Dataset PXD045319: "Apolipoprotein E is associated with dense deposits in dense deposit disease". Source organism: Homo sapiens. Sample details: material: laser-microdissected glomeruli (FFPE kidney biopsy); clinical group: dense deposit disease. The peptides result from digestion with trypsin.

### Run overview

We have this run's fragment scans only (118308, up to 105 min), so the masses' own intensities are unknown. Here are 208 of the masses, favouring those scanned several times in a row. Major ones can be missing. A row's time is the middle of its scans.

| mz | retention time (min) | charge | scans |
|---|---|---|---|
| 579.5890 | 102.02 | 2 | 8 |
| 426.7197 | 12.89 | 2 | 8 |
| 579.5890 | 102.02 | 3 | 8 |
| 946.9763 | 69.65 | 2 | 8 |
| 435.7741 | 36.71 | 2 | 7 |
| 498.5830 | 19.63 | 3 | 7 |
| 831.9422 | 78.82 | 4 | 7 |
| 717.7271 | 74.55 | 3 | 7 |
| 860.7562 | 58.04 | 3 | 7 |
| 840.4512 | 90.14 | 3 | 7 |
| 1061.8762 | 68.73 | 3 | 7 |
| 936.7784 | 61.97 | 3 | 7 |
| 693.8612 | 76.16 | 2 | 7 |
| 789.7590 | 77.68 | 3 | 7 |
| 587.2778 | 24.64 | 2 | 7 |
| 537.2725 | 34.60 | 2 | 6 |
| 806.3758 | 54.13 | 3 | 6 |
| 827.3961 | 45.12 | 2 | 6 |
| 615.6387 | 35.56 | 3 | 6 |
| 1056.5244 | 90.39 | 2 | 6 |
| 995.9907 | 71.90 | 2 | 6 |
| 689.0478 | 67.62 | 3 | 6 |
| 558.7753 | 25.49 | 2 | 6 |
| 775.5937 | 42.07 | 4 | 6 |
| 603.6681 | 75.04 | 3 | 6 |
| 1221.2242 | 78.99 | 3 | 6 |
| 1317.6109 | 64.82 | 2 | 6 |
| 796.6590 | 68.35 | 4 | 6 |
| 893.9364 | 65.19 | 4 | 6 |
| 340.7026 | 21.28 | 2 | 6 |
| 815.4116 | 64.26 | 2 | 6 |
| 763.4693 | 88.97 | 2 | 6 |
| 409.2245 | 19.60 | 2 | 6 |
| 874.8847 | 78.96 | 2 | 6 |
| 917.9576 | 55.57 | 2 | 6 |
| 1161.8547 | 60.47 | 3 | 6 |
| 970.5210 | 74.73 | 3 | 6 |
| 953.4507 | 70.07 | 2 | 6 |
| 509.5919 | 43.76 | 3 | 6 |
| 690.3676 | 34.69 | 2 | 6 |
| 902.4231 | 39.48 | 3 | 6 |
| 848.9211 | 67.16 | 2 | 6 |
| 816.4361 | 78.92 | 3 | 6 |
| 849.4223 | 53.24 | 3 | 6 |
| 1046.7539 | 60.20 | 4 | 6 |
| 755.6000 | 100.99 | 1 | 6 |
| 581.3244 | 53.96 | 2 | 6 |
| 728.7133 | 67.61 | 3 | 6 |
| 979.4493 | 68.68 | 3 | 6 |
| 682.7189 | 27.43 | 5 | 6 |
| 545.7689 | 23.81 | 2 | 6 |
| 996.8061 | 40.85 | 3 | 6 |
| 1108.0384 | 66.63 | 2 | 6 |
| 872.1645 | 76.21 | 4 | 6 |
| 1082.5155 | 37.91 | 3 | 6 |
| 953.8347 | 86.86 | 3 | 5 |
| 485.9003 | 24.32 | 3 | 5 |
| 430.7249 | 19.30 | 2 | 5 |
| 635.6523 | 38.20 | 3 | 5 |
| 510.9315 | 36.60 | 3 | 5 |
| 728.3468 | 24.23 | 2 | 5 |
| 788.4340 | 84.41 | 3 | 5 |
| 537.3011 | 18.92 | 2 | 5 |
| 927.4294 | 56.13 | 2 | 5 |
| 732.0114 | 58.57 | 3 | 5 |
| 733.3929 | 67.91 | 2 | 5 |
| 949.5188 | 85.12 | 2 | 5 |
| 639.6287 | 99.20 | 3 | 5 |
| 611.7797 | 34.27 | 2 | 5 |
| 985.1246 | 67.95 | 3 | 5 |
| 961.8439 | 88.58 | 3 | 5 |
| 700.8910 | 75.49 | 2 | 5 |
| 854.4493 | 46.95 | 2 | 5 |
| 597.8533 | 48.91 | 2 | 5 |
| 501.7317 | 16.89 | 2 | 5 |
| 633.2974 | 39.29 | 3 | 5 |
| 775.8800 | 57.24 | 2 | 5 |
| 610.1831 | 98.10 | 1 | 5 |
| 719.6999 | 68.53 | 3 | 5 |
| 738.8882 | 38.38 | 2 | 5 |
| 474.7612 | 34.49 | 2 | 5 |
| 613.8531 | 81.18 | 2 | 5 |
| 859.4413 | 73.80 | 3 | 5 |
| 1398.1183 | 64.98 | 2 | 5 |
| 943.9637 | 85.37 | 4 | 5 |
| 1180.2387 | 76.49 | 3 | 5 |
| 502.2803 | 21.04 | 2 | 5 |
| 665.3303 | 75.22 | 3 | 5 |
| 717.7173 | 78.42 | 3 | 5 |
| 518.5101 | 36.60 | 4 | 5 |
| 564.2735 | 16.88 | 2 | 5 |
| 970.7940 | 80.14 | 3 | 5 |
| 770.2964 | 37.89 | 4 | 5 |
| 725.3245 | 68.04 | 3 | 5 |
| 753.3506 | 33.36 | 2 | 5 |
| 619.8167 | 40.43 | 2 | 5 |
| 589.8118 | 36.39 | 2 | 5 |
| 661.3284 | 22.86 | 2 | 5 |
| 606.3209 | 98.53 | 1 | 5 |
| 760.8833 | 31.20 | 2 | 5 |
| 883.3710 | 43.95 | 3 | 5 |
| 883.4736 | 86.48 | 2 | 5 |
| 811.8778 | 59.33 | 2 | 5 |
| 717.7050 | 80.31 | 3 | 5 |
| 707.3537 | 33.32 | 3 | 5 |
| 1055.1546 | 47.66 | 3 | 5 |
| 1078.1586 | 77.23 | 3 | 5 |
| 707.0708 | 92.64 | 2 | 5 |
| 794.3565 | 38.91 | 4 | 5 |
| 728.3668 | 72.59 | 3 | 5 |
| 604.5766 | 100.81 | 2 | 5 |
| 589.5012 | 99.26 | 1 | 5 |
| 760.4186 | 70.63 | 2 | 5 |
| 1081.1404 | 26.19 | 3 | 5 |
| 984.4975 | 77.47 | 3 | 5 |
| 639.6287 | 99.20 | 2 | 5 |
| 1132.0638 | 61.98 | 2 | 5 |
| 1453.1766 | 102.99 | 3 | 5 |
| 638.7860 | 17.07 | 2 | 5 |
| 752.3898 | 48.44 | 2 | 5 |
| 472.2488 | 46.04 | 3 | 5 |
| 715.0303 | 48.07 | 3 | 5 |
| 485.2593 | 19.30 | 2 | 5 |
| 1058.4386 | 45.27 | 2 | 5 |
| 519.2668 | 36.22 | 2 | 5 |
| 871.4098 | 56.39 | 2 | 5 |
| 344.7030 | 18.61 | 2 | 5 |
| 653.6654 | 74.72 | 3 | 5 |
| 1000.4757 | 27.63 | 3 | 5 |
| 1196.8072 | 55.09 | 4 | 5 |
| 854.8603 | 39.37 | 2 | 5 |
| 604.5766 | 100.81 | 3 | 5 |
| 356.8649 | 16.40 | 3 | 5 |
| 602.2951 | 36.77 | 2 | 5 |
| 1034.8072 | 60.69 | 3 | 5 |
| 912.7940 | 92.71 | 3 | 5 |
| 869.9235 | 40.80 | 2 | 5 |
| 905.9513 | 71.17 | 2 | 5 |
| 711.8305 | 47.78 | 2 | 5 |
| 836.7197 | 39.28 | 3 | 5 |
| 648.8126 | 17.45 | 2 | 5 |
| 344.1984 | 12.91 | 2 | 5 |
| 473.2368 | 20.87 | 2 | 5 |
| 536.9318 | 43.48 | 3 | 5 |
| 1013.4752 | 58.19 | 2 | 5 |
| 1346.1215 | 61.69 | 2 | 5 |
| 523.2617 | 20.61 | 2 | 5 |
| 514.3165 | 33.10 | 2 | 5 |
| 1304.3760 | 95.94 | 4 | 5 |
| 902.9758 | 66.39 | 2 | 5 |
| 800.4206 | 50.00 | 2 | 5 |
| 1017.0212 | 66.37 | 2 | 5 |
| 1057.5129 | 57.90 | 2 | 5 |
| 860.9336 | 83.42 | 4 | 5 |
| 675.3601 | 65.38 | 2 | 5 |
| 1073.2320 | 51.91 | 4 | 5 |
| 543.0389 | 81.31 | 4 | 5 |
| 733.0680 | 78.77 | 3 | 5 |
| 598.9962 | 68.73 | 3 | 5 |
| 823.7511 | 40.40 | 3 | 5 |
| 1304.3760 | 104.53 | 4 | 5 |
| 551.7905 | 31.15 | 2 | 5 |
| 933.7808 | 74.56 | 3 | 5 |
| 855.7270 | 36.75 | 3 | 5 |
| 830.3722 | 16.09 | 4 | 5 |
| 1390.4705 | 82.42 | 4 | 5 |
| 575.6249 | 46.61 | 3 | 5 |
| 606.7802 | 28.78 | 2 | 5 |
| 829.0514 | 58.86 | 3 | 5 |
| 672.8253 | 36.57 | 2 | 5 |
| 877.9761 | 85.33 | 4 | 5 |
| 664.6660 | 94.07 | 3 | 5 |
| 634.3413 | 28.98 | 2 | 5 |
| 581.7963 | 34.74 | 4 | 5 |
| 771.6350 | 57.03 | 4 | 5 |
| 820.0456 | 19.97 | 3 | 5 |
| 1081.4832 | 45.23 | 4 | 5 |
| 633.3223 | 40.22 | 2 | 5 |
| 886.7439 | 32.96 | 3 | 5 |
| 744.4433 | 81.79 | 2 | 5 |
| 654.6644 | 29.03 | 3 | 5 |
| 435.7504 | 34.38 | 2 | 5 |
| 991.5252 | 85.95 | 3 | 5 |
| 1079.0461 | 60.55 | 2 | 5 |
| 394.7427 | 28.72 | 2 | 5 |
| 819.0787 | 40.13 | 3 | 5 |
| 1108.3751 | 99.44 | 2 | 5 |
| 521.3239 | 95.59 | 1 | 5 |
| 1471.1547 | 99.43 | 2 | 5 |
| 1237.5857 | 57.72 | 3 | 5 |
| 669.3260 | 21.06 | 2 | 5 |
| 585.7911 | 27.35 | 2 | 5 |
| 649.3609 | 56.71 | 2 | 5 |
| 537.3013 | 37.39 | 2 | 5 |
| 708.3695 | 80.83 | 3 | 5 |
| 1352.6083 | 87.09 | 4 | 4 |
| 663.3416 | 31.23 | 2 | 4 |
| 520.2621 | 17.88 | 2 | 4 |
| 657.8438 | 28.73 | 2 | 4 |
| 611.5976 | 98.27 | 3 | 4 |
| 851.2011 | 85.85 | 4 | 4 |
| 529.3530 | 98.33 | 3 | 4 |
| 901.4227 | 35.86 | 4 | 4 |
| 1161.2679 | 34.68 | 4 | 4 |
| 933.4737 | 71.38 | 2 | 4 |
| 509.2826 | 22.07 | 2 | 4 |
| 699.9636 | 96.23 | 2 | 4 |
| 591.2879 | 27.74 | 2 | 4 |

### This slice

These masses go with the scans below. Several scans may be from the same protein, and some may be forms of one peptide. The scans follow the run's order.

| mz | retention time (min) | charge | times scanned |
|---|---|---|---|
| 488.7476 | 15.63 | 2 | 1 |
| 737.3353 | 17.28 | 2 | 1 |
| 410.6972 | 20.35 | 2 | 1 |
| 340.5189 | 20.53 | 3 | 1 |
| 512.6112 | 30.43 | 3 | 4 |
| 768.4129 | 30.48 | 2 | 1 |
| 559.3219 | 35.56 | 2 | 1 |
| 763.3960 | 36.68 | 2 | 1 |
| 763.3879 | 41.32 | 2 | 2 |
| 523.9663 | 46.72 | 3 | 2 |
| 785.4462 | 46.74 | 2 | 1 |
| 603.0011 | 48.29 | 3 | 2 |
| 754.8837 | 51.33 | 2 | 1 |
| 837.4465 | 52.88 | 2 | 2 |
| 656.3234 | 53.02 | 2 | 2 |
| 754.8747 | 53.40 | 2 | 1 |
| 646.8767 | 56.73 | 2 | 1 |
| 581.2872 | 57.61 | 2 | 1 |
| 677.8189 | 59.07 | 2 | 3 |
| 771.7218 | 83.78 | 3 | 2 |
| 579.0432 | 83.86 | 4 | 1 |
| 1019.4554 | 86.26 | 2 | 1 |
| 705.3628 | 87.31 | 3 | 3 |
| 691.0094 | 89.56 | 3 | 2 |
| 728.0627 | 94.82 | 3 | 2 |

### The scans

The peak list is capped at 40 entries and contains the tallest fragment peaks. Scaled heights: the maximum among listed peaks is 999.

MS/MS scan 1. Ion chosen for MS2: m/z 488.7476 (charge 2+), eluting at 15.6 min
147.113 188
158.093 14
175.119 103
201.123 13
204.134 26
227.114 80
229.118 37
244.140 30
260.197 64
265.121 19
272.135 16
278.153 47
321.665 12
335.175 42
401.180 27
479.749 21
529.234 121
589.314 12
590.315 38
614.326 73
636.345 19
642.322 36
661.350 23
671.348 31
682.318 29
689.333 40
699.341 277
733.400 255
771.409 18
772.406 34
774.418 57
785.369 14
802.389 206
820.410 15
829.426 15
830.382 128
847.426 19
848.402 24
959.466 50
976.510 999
Proposed sequence: RDEQLGMK
How sure: 0.99
Assigned peaks:
147.113,y1 +K
278.153,y2 +M
335.175,y3 +G
272.135,b2 +RD
401.180,b3 +E
529.234,b4 +Q
265.121,b4 2+
642.322,b5 +L
321.665,b5 2+
699.341,b6 +G
830.382,b7 +M
682.318,b6-NH3
244.140,a2
614.326,a5
671.348,a6
802.389,a7
479.749,p-H2O 2+

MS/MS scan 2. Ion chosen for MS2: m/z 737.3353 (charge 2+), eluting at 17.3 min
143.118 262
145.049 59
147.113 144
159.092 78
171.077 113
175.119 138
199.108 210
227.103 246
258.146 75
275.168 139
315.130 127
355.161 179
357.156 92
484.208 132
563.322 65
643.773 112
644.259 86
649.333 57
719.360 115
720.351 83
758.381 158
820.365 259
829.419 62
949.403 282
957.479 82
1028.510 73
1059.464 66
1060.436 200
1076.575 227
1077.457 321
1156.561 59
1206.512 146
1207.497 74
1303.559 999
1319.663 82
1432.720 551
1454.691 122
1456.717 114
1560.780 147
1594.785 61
Proposed sequence: GLPEQEC[Carbamidomethyl]EQQQK
How sure: 0.99
Assigned peaks:
147.113,y1 +K
275.168,y2 +Q
820.365,y6
949.403,y7 +E
1077.457,y8 +Q
1206.512,y9 +E
1303.559,y10 +P
258.146,y2-NH3
1059.464,y8-H2O
1060.436,y8-NH3
643.773,y10-NH3 2+
143.118,a2
199.108,PE-CO internal
227.103,PE internal
355.161,PEQ internal
484.208,PEQE internal

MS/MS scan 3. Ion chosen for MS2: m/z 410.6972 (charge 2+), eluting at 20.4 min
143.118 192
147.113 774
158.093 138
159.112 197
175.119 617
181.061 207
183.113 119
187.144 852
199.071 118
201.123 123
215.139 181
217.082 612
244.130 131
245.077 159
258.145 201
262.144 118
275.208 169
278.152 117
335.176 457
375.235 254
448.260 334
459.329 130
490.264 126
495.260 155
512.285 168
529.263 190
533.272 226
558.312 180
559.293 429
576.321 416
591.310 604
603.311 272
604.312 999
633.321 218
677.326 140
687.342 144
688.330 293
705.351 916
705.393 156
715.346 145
Compared with scan 1, the neutral mass is about 156.10 Da lighter. Shared peaks include that scan's y1, y2 and y3. Moved by the same mass: that scan's b3 to 245.077 (b2 here).
Proposed sequence: DEQLGMK
How sure: 0.99
Assigned peaks:
147.113,y1 +K
278.152,y2 +M
335.176,y3 +G
448.260,y4 +L
576.321,y5 +Q
705.351,y6 +E
245.077,b2 +DE
559.293,y5-NH3
687.342,y6-H2O
688.330,y6-NH3
217.082,a2

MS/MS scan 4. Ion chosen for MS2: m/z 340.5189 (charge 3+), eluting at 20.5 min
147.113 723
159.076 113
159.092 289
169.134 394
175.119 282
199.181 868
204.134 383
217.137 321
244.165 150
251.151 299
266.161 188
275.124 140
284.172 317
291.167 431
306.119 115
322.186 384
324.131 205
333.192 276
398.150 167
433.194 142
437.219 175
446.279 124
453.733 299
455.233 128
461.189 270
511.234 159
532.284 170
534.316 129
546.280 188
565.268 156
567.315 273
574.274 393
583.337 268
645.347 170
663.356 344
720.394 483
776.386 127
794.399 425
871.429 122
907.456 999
Proposed sequence: LGEHHLWK
How sure: 0.99
Assigned peaks:
147.113,y1 +K
333.192,y2 +W
446.279,y3 +L
583.337,y4 +H
720.394,y5 +H
453.733,y7 2+ +GE
437.219,b4
574.274,b5 +H
546.280,a5
306.119,GEH-H2O internal
324.131,GEH internal
461.189,GEHH internal
159.092,Imm-W

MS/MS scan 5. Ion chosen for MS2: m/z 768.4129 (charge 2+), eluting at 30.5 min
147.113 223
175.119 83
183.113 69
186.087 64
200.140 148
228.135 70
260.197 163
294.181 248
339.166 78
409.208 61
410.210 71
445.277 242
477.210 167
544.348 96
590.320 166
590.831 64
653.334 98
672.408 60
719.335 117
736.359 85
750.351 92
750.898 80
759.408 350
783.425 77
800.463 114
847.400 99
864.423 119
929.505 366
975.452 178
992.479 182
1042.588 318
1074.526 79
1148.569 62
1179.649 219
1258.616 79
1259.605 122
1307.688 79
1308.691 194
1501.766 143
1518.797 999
Proposed sequence: QVEHLEQQVGQLK
How sure: 0.99
Assigned peaks:
147.113,y1 +K
260.197,y2 +L
445.277,y4 +GQ
544.348,y5 +V
672.408,y6 +Q
800.463,y7 +Q
929.505,y8 +E
1042.588,y9 +L
1179.649,y10 +H
1308.691,y11 +E
228.135,b2 +QV
736.359,b6
864.423,b7 +Q
992.479,b8 +Q
1148.569,b10 +VG
339.166,b3-H2O
477.210,b4-NH3
719.335,b6-NH3
847.400,b7-NH3
975.452,b8-NH3
1074.526,b9-NH3
1258.616,b11-H2O
1259.605,b11-NH3
200.140,a2
759.408,p-H2O 2+
186.087,GQ internal

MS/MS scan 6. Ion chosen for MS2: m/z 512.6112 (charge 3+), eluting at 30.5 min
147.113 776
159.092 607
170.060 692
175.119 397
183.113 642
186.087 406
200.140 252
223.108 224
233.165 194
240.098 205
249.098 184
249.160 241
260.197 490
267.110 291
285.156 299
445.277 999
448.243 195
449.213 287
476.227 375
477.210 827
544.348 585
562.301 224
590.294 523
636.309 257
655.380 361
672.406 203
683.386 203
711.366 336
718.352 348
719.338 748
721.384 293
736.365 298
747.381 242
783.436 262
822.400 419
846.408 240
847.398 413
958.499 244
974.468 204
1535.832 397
Same neutral mass as scan 5, in a different charge state and at about the same time. Shared peaks include scan 5's b6, y1, y2, y4, y5 and y6.
Proposed sequence: QVEHLEQQVGQLK
How sure: 0.99
Assigned peaks:
147.113,y1 +K
260.197,y2 +L
445.277,y4 +GQ
544.348,y5 +V
672.406,y6 +Q
736.365,b6
655.380,y6-NH3
783.436,y7-NH3
476.227,b4-H2O
477.210,b4-NH3
590.294,b5-NH3
718.352,b6-H2O
719.338,b6-NH3
846.408,b7-H2O
847.398,b7-NH3
974.468,b8-H2O
200.140,a2
186.087,GQ internal
249.098,EH-H2O internal
267.110,EH internal
285.156,QVG internal

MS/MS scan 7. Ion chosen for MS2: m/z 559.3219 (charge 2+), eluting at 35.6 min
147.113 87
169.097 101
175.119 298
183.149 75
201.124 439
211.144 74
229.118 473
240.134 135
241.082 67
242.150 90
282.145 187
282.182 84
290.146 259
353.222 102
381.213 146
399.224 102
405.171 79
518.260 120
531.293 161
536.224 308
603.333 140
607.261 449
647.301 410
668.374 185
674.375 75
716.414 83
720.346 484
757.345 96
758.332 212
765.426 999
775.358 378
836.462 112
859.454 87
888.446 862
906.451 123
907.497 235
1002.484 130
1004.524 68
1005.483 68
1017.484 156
Proposed sequence: LPAAPPVAPER
How sure: 0.99
Assigned peaks:
175.119,y1 +R
668.374,y6
765.426,y7 +P
836.462,y8 +A
907.497,y9 +A
211.144,b2 +LP
282.182,b3 +A
353.222,b4 +A
183.149,a2
240.134,PAA internal

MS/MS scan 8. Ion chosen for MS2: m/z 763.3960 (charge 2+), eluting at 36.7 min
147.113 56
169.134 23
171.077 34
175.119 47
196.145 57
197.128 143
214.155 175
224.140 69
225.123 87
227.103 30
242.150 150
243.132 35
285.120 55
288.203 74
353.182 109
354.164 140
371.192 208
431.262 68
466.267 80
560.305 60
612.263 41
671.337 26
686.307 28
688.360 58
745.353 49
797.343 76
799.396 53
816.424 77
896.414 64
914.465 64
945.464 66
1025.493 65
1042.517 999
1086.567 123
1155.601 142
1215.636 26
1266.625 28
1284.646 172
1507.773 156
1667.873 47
Proposed sequence: QLELPEQQEGQVK
How sure: 0.99
Assigned peaks:
147.113,y1 +K
431.262,y4 +GQV
560.305,y5 +E
688.360,y6 +Q
816.424,y7 +Q
945.464,y8 +E
1042.517,y9 +P
1155.601,y10 +L
1284.646,y11 +E
242.150,b2 +QL
371.192,b3 +E
671.337,y6-NH3
799.396,y7-NH3
1025.493,y9-NH3
1266.625,y11-H2O
224.140,b2-H2O
225.123,b2-NH3
353.182,b3-H2O
354.164,b3-NH3
466.267,b4-H2O
214.155,a2
227.103,PE internal
243.132,LE internal
612.263,PEQQE internal

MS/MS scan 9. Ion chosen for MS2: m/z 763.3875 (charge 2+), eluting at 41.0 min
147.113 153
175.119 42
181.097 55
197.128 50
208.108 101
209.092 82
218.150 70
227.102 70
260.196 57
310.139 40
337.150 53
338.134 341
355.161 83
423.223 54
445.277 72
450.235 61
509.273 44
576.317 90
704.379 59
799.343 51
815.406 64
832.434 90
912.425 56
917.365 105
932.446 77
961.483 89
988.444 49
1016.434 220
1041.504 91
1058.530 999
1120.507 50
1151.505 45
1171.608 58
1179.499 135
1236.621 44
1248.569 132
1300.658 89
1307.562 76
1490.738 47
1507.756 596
Proposed sequence: QPELPEQQMGQLK
How sure: 0.99
Assigned peaks:
147.113,y1 +K
260.196,y2 +L
445.277,y4 +GQ
576.317,y5 +M
704.379,y6 +Q
832.434,y7 +Q
961.483,y8 +E
1058.530,y9 +P
1171.608,y10 +L
1300.658,y11 +E
355.161,b3 +QPE
815.406,y7-NH3
1041.504,y9-NH3
208.108,b2-H2O
209.092,b2-NH3
337.150,b3-H2O
338.134,b3-NH3
450.235,b4-H2O
932.446,b8-H2O
1120.507,b10-H2O
1248.569,b11-H2O
227.102,PE internal

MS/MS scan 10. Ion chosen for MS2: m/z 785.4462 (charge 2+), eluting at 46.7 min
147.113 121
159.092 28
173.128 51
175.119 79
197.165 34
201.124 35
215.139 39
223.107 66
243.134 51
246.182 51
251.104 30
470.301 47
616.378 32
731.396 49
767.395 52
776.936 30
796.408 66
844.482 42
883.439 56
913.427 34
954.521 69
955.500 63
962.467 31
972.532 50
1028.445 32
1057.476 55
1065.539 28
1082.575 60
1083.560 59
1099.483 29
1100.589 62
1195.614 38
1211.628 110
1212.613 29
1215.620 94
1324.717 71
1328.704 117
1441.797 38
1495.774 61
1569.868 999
Proposed sequence: KLLDQQLDQELVK
How sure: 0.99
Assigned peaks:
147.113,y1 +K
246.182,y2 +V
616.378,y5 +QEL
731.396,y6 +D
844.482,y7 +L
972.532,y8 +Q
1100.589,y9 +Q
1215.620,y10 +D
1328.704,y11 +L
1441.797,y12 +L
470.301,b4
954.521,b8
1082.575,b9 +Q
1211.628,b10 +E
1324.717,b11 +L
955.500,y8-NH3
1083.560,y9-NH3
1065.539,b9-NH3
776.936,p-NH3 2+

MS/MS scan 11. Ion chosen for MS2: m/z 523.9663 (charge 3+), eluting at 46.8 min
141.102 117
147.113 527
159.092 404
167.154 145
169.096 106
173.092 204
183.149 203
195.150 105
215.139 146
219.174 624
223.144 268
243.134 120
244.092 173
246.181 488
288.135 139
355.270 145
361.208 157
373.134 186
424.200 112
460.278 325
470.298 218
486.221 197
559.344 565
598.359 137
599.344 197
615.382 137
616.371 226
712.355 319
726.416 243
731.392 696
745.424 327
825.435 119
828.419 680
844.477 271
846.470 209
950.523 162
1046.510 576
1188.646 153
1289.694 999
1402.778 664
Same neutral mass as scan 10, at another charge and at about the same time. Recurring here: that scan's b4, y1, y2, y5, y6 and y7.
Proposed sequence: KLLDQQLDQELVK
How sure: 0.99
Assigned peaks:
147.113,y1 +K
246.181,y2 +V
616.371,y5 +QEL
731.392,y6 +D
844.477,y7 +L
355.270,b3 +KLL
470.298,b4 +D
598.359,b5 +Q
726.416,b6 +Q
599.344,y5-NH3
373.134,DQE internal
486.221,LDQE internal
Likely co-fragmented peptide: EATWVVDVK, 2+, precursor 523.78. Ions: y3 361.208, y4 460.278, y5 559.344, y6 745.424, y7 846.470

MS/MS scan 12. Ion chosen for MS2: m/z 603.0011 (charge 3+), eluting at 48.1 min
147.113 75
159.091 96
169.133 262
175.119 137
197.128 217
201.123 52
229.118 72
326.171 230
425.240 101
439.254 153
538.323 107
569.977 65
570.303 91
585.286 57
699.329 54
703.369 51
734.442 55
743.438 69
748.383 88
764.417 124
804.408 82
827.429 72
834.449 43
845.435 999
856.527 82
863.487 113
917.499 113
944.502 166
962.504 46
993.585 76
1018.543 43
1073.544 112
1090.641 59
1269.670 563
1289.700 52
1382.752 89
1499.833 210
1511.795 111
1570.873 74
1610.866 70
Proposed sequence: VPVELPVEVPSKQEEK
How sure: 0.99
Assigned peaks:
147.113,y1 +K
748.383,y6
845.435,y7 +P
944.502,y8 +V
1073.544,y9 +E
1269.670,y11 +PV
1382.752,y12 +L
1511.795,y13 +E
1610.866,y14 +V
569.977,y15 3+ +P
197.128,b2 +VP
425.240,b4 +VE
538.323,b5 +L
734.442,b7 +PV
863.487,b8 +E
827.429,y7-H2O
169.133,a2
201.123,VE-CO internal
229.118,VE internal
326.171,PVE internal
439.254,PVEL internal
699.329,PSKQEE internal

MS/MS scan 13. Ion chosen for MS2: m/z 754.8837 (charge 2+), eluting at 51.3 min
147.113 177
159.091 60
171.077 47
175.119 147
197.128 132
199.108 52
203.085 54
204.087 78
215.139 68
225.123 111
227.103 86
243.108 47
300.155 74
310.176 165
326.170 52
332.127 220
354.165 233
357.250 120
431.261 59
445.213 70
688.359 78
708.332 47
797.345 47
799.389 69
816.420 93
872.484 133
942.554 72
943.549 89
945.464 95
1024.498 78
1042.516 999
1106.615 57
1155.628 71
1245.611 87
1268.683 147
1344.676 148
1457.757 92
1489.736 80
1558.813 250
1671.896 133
Relative to scan 8, this peptide measures about 17.02 Da lighter. Shared peaks include that scan's y1, y4, y6, y7, y8 and y9. Moved by the same mass: that scan's b2 to 225.123, b3 to 354.165.
Proposed sequence: [Gln->pyro-Glu]-QLELPEQQEGQVK
How sure: 0.99
Assigned peaks:
147.113,y1 +K
431.261,y4 +GQV
688.359,y6 +QE
816.420,y7 +Q
945.464,y8 +E
1042.516,y9 +P
225.123,b2 +[Gln->pyro-Glu]-QL
354.165,b3 +E
799.389,y7-NH3
1024.498,y9-H2O
197.128,a2
326.170,a3
199.108,PE-CO internal
227.103,PE internal

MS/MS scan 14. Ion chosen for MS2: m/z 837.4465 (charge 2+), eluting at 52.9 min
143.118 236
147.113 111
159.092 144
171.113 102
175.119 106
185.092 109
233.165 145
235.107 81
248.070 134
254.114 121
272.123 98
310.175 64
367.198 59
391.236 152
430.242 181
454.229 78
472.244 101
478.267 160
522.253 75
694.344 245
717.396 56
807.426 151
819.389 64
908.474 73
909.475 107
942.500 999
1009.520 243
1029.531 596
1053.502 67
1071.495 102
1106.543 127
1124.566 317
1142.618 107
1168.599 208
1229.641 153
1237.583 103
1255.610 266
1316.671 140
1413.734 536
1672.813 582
Proposed sequence: FLPSSLSPQSSLPASR
How sure: 0.99
Assigned peaks:
175.119,y1 +R
430.242,y4 +PAS
942.500,y9
1029.531,y10 +S
1142.618,y11 +L
1229.641,y12 +S
1316.671,y13 +S
1413.734,y14 +P
233.165,a2
185.092,PS internal
254.114,PSS-H2O internal
272.123,PSS internal
472.244,PSSLS internal

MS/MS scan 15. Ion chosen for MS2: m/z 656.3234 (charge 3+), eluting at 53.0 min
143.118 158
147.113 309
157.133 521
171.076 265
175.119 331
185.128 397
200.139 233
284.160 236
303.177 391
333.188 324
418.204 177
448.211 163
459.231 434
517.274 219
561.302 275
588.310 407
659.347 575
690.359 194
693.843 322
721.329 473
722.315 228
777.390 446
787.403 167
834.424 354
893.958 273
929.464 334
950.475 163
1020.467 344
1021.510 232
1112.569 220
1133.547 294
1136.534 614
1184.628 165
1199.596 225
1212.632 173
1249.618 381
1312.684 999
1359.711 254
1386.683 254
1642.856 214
Proposed sequence: NLNEK[Methyl]DYELLC[Carbamidomethyl]LDGTR
How sure: 0.30
Also possible: something else [0.70]
Assigned peaks:
175.119,y1 +R
333.188,y3 +GT
448.211,y4 +D
561.302,y5 +L
721.329,y6 +C[Carbamidomethyl]
834.424,y7 +L
1020.467,b8
1133.547,b9 +L
200.139,a2

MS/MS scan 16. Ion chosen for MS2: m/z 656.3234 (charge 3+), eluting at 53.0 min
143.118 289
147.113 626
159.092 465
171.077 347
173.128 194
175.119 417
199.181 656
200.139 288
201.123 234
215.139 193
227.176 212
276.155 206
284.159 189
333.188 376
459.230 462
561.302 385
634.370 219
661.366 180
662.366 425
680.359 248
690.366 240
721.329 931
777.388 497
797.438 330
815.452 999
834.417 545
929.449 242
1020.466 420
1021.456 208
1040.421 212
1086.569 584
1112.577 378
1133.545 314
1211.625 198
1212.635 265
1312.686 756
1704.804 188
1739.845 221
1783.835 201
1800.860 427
Proposed sequence: NLNEK[Methyl]DYELLC[Carbamidomethyl]LDGTR
How sure: 0.30
Also possible: something else [0.70]
Assigned peaks:
175.119,y1 +R
333.188,y3 +GT
561.302,y5 +LD
721.329,y6 +C[Carbamidomethyl]
834.417,y7 +L
1739.845,y14
1020.466,b8
1133.545,b9 +L
200.139,a2

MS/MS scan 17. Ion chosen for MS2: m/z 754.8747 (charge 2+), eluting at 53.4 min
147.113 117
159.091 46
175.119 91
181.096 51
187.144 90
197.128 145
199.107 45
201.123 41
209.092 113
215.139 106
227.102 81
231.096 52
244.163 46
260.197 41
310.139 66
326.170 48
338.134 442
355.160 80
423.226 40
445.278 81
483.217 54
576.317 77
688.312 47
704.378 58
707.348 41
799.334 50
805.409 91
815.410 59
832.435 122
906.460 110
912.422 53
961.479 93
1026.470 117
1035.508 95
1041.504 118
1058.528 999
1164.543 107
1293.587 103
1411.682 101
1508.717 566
Relative to scan 9, this peptide measures about 17.03 Da lighter. Shared peaks include that scan's y1, y2, y4, y5, y6, y7, y8 and y9. Moved by the same mass: scan 9's b3 to 338.134.
Proposed sequence: [Gln->pyro-Glu]-QPELPEQQMGQLK
How sure: 0.99
Assigned peaks:
147.113,y1 +K
260.197,y2 +L
445.278,y4 +GQ
576.317,y5 +M
704.378,y6 +Q
832.435,y7 +Q
961.479,y8 +E
1058.528,y9 +P
209.092,b2 +[Gln->pyro-Glu]-QP
338.134,b3 +E
815.410,y7-NH3
1041.504,y9-NH3
181.096,a2
310.139,a3
199.107,PE-CO internal
227.102,PE internal
355.160,PEQ internal
483.217,PEQQ internal

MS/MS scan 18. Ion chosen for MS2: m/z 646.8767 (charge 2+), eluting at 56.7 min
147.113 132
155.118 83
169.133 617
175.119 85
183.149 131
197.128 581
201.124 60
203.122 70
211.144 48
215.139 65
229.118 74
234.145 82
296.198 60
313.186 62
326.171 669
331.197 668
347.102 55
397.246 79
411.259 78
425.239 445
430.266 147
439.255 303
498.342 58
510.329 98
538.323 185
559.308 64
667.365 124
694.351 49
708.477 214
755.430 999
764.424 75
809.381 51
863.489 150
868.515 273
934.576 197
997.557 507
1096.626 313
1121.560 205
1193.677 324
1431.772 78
Against scan 12, this peptide measures about 514.24 Da lighter. Shared peaks include scan 12's b2, b4, b5, b8 and y1. Moved by the same mass: that scan's y6 to 234.145 (y2 here), y7 to 331.197 (y3 here), y8 to 430.266 (y4 here), y9 to 559.308 (y5 here), y11 to 755.430 (y7 here).
Proposed sequence: VPVELPVEVPSK
How sure: 0.99
Assigned peaks:
147.113,y1 +K
234.145,y2 +S
331.197,y3 +P
430.266,y4 +V
559.308,y5 +E
755.430,y7 +PV
868.515,y8 +L
997.557,y9 +E
1096.626,y10 +V
1193.677,y11 +P
197.128,b2 +VP
296.198,b3 +V
425.239,b4 +E
538.323,b5 +L
863.489,b8 +PVE
313.186,y3-H2O
169.133,a2
397.246,a4
510.329,a5
183.149,LP-CO internal
201.124,VE-CO internal
211.144,LP internal
229.118,VE internal
326.171,PVE internal
439.255,PVEL internal

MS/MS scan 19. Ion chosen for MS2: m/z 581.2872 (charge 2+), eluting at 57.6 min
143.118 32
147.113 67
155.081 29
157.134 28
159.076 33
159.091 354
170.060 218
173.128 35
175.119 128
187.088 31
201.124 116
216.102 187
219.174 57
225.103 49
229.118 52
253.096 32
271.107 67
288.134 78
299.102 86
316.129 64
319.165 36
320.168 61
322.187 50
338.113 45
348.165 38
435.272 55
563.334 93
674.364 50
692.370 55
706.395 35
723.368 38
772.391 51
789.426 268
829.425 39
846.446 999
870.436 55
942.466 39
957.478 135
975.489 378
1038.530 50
Proposed sequence: WEGPEQLFR
How sure: 0.99
Assigned peaks:
175.119,y1 +R
322.187,y2 +F
435.272,y3 +L
563.334,y4 +Q
692.370,y5 +E
789.426,y6 +P
846.446,y7 +G
975.489,y8 +E
316.129,b2 +WE
674.364,y5-H2O
772.391,y6-NH3
829.425,y7-NH3
957.478,y8-H2O
288.134,a2
155.081,GP internal
159.091,Imm-W

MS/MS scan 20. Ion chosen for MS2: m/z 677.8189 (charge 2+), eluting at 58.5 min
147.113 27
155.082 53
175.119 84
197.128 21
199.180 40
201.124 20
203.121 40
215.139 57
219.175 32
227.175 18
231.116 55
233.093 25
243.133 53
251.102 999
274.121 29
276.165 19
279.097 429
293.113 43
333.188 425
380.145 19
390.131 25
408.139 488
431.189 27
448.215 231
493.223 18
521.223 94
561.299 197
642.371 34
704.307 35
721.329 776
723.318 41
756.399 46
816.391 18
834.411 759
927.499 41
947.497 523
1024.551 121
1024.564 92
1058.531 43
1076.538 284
Proposed sequence: DYELLC[Carbamidomethyl]LDGTR
How sure: 0.99
Assigned peaks:
175.119,y1 +R
276.165,y2 +T
333.188,y3 +G
448.215,y4 +D
561.299,y5 +L
721.329,y6 +C[Carbamidomethyl]
834.411,y7 +L
947.497,y8 +L
1076.538,y9 +E
279.097,b2 +DY
408.139,b3 +E
521.223,b4 +L
431.189,y4-NH3
704.307,y6-NH3
1058.531,y9-H2O
390.131,b3-H2O
251.102,a2
380.145,a3
199.180,LL-CO internal
215.139,EL-CO internal
227.175,LL internal
243.133,EL internal
274.121,LC[Carbamidomethyl] internal
293.113,YE internal

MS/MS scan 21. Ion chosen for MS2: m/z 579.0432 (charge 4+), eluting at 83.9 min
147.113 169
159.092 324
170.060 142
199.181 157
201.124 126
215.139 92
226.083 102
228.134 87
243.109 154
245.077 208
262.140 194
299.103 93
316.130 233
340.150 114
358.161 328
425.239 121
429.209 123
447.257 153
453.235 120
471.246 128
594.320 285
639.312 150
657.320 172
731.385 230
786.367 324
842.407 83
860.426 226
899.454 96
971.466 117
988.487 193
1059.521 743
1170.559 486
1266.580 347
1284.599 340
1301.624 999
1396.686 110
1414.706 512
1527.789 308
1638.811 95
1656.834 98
Proposed sequence: EDLIWELLNQAQEHFGKDK
How sure: 0.99
Assigned peaks:
147.113,y1 +K
262.140,y2 +D
447.257,y4 +GK
594.320,y5 +F
731.385,y6 +H
860.426,y7 +E
988.487,y8 +Q
1059.521,y9 +A
1301.624,y11 +NQ
1414.706,y12 +L
1527.789,y13 +L
1656.834,y14 +E
245.077,b2 +ED
358.161,b3 +L
471.246,b4 +I
657.320,b5 +W
786.367,b6 +E
899.454,b7 +L
971.466,y8-NH3
1170.559,y10-NH3
1284.599,y11-NH3
1396.686,y12-H2O
1638.811,y14-H2O
340.150,b3-H2O
453.235,b4-H2O
639.312,b5-H2O
228.134,LN internal
243.109,NQ internal
316.130,WE internal
159.092,Imm-W

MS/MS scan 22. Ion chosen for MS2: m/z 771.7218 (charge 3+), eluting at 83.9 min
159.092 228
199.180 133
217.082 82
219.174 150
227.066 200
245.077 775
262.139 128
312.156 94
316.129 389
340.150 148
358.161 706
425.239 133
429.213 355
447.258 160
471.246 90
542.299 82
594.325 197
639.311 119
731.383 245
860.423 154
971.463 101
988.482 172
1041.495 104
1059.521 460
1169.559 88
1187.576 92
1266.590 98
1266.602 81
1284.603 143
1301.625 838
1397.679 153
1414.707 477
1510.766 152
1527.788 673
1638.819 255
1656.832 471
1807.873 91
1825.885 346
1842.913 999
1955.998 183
The same neutral mass as scan 21, at another charge and at about the same time. The peaks in common include that scan's y6, y7, y8, y9, y11, y12, y13 and y14.
Proposed sequence: EDLIWELLNQAQEHFGKDK
How sure: 0.99
Assigned peaks:
262.139,y2 +DK
447.258,y4 +GK
594.325,y5 +F
731.383,y6 +H
860.423,y7 +E
988.482,y8 +Q
1059.521,y9 +A
1187.576,y10 +Q
1301.625,y11 +N
1414.707,y12 +L
1527.788,y13 +L
1656.832,y14 +E
1842.913,y15 +W
1955.998,y16 +I
245.077,b2 +ED
358.161,b3 +L
471.246,b4 +I
971.463,y8-NH3
1169.559,y10-H2O
1284.603,y11-NH3
1397.679,y12-NH3
1510.766,y13-NH3
1638.819,y14-H2O
1825.885,y15-NH3
227.066,b2-H2O
340.150,b3-H2O
639.311,b5-H2O
217.082,a2
316.129,WE internal
429.213,IWE internal
542.299,LIWE internal
159.092,Imm-W

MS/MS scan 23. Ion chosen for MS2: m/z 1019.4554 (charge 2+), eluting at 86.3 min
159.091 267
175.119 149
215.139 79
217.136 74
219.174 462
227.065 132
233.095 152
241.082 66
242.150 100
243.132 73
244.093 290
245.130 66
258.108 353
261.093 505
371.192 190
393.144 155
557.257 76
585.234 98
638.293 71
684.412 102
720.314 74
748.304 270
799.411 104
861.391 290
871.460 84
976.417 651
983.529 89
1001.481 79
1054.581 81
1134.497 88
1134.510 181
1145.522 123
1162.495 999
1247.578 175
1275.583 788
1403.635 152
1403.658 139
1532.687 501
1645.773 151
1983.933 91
Proposed sequence: TSVC[Carbamidomethyl]HYLDWIQEIMEN
How sure: 0.99
Assigned peaks:
393.144,y3 +MEN
585.234,b5
748.304,b6 +Y
861.391,b7 +L
976.417,b8 +D
1162.495,b9 +W
1275.583,b10 +I
638.293,b10 2+
1403.635,b11 +Q
1532.687,b12 +E
1645.773,b13 +I
244.093,y2-H2O
720.314,a6
1134.497,a9
1247.578,a10
215.139,EI-CO internal
217.136,IM-CO internal
242.150,IQ internal
243.132,EI internal
245.130,IM internal
258.108,QE internal
371.192,IQE internal
159.091,Imm-W

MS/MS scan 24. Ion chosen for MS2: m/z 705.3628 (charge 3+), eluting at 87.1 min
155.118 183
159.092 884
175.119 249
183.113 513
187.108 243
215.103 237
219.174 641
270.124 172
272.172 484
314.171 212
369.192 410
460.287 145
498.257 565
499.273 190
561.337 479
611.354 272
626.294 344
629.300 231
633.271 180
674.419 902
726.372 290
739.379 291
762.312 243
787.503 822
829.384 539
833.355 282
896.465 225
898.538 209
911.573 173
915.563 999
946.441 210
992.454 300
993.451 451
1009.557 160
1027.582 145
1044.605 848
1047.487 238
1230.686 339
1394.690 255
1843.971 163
Proposed sequence: SAGWNIPIGLLYCDLPEPR
How sure: 0.99
Assigned peaks:
175.119,y1 +R
272.172,y2 +P
611.354,y5 +LPE
726.372,y6 +D
829.384,y7 +C
992.454,y8 +Y
629.300,b6
896.465,b9 +PIG
1009.557,b10 +L
159.092,Imm-W

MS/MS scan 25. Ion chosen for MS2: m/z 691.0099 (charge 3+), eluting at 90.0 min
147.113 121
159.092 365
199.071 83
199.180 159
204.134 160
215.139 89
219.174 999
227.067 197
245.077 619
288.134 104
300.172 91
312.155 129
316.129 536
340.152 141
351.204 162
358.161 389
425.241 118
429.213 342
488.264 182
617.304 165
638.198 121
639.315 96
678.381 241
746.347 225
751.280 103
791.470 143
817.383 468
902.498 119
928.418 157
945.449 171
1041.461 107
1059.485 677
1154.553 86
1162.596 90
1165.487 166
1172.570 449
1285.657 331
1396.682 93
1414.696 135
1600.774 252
Relative to scan 22, the neutral mass is about 242.14 Da lighter. The peaks in common include that scan's b2 and b3. Moved by the same mass: scan 22's y8 to 746.347 (y6 here), y9 to 817.383 (y7 here), y10 to 945.449 (y8 here), y11 to 1059.485 (y9 here), y12 to 1172.570 (y10 here).
Proposed sequence: EDLIWELLNQAQ[Deamidated]EHFGK
How sure: 0.99
Assigned peaks:
147.113,y1 +K
204.134,y2 +G
351.204,y3 +F
488.264,y4 +H
617.304,y5 +E
746.347,y6 +Q[Deamidated]
817.383,y7 +A
945.449,y8 +Q
1059.485,y9 +N
1172.570,y10 +L
1285.657,y11 +L
1414.696,y12 +E
1600.774,y13 +W
245.077,b2 +ED
358.161,b3 +L
928.418,y8-NH3
1154.553,y10-H2O
1396.682,y12-H2O
227.067,b2-H2O
340.152,b3-H2O
639.315,b5-H2O
288.134,WE-CO internal
300.172,IW internal
316.129,WE internal
429.213,IWE internal
159.092,Imm-W

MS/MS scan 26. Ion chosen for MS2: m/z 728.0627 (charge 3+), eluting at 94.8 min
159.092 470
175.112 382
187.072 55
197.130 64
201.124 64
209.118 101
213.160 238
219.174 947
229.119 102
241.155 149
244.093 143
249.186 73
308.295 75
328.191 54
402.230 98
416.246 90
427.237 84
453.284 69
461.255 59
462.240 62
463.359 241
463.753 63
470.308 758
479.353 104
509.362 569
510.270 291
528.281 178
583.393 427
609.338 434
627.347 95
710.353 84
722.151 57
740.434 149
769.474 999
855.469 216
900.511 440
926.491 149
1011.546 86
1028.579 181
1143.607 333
Proposed sequence: [Delta:H(2)C(2)]-TLWTVLDAIDQMWLPVVR
How sure: 0.80
Also possible: something else [0.20]
Assigned peaks:
470.308,y4
583.393,y5 +L
769.474,y6 +W
900.511,y7 +M
1028.579,y8 +Q
1143.607,y9 +D
241.155,b2 +[Delta:H(2)C(2)]-TL
427.237,b3 +W
528.281,b4 +T
627.347,b5 +V
740.434,b6 +L
855.469,b7 +D
926.491,b8 +A
453.284,y4-NH3
1011.546,y8-NH3
510.270,b4-H2O
609.338,b5-H2O
213.160,a2
187.072,DA internal
197.130,PV internal
201.124,TV internal
229.119,LD internal
244.093,DQ internal
159.092,Imm-W

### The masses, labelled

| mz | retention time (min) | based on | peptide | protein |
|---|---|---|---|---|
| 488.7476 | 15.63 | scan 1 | RDEQLGMK | IVL |
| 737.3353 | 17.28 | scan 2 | GLPEQEC[Carbamidomethyl]EQQQK | IVL |
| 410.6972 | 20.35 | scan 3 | DEQLGMK | IVL |
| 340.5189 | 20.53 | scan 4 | LGEHHLWK | KLK9 |
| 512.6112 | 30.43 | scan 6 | QVEHLEQQVGQLK | IVL |
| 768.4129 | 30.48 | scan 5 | QVEHLEQQVGQLK | IVL |
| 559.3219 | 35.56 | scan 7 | LPAAPPVAPER | RTN4 |
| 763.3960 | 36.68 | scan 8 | QLELPEQQEGQVK | IVL |
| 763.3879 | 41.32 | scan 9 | QPELPEQQMGQLK | IVL |
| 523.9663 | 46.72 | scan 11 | KLLDQQLDQELVK | IVL |
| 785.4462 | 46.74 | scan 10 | KLLDQQLDQELVK | IVL |
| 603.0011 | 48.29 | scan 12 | VPVELPVEVPSKQEEK | IVL |
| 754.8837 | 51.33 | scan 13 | [Gln->pyro-Glu]-QLELPEQQEGQVK | IVL |
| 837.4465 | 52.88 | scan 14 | FLPSSLSPQSSLPASR | PDLIM2 |
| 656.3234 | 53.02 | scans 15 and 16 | NLNEK[Methyl]DYELLC[Carbamidomethyl]LDGTR (only a guess) | TF, if the peptide is right |
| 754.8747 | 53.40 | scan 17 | [Gln->pyro-Glu]-QPELPEQQMGQLK | IVL |
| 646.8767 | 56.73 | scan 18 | VPVELPVEVPSK | IVL |
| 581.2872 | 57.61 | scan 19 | WEGPEQLFR | KLK9 |
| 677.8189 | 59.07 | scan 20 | DYELLC[Carbamidomethyl]LDGTR | TF |
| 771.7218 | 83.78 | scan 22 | EDLIWELLNQAQEHFGKDK | TF |
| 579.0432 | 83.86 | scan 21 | EDLIWELLNQAQEHFGKDK | TF |
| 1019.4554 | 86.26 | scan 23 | TSVC[Carbamidomethyl]HYLDWIQEIMEN | KLK9 |
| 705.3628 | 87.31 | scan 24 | SAGWNIPIGLLYCDLPEPR | TF |
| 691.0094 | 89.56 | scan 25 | EDLIWELLNQAQ[Deamidated]EHFGK | TF |
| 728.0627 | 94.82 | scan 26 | [Delta:H(2)C(2)]-TLWTVLDAIDQMWLPVVR (uncertain) | PGAM1 (or a close relative), if the peptide is right |

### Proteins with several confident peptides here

- Scans 1, 2, 3, 5, 6, 8, 9, 10, 11, 12, 13, 17 and 18: 9 peptides of Involucrin (IVL, P07476). These scans cover residues 47-62, 69-80, 128-148, 302-314, 419-431 and 469-481 of its 585 residues.
- Scans 4, 19 and 23: 3 peptides of Kallikrein-9 (KLK9, Q9UKQ9). These scans cover residues 73-89 and 235-250 of its 250 residues.
- Scans 20, 21, 22, 24 and 25: 4 peptides of Serotransferrin (TF, P02787). These scans cover residues 144-162, 279-297 and 577-587 of its 698 residues. Scans 15 and 16 may belong here too.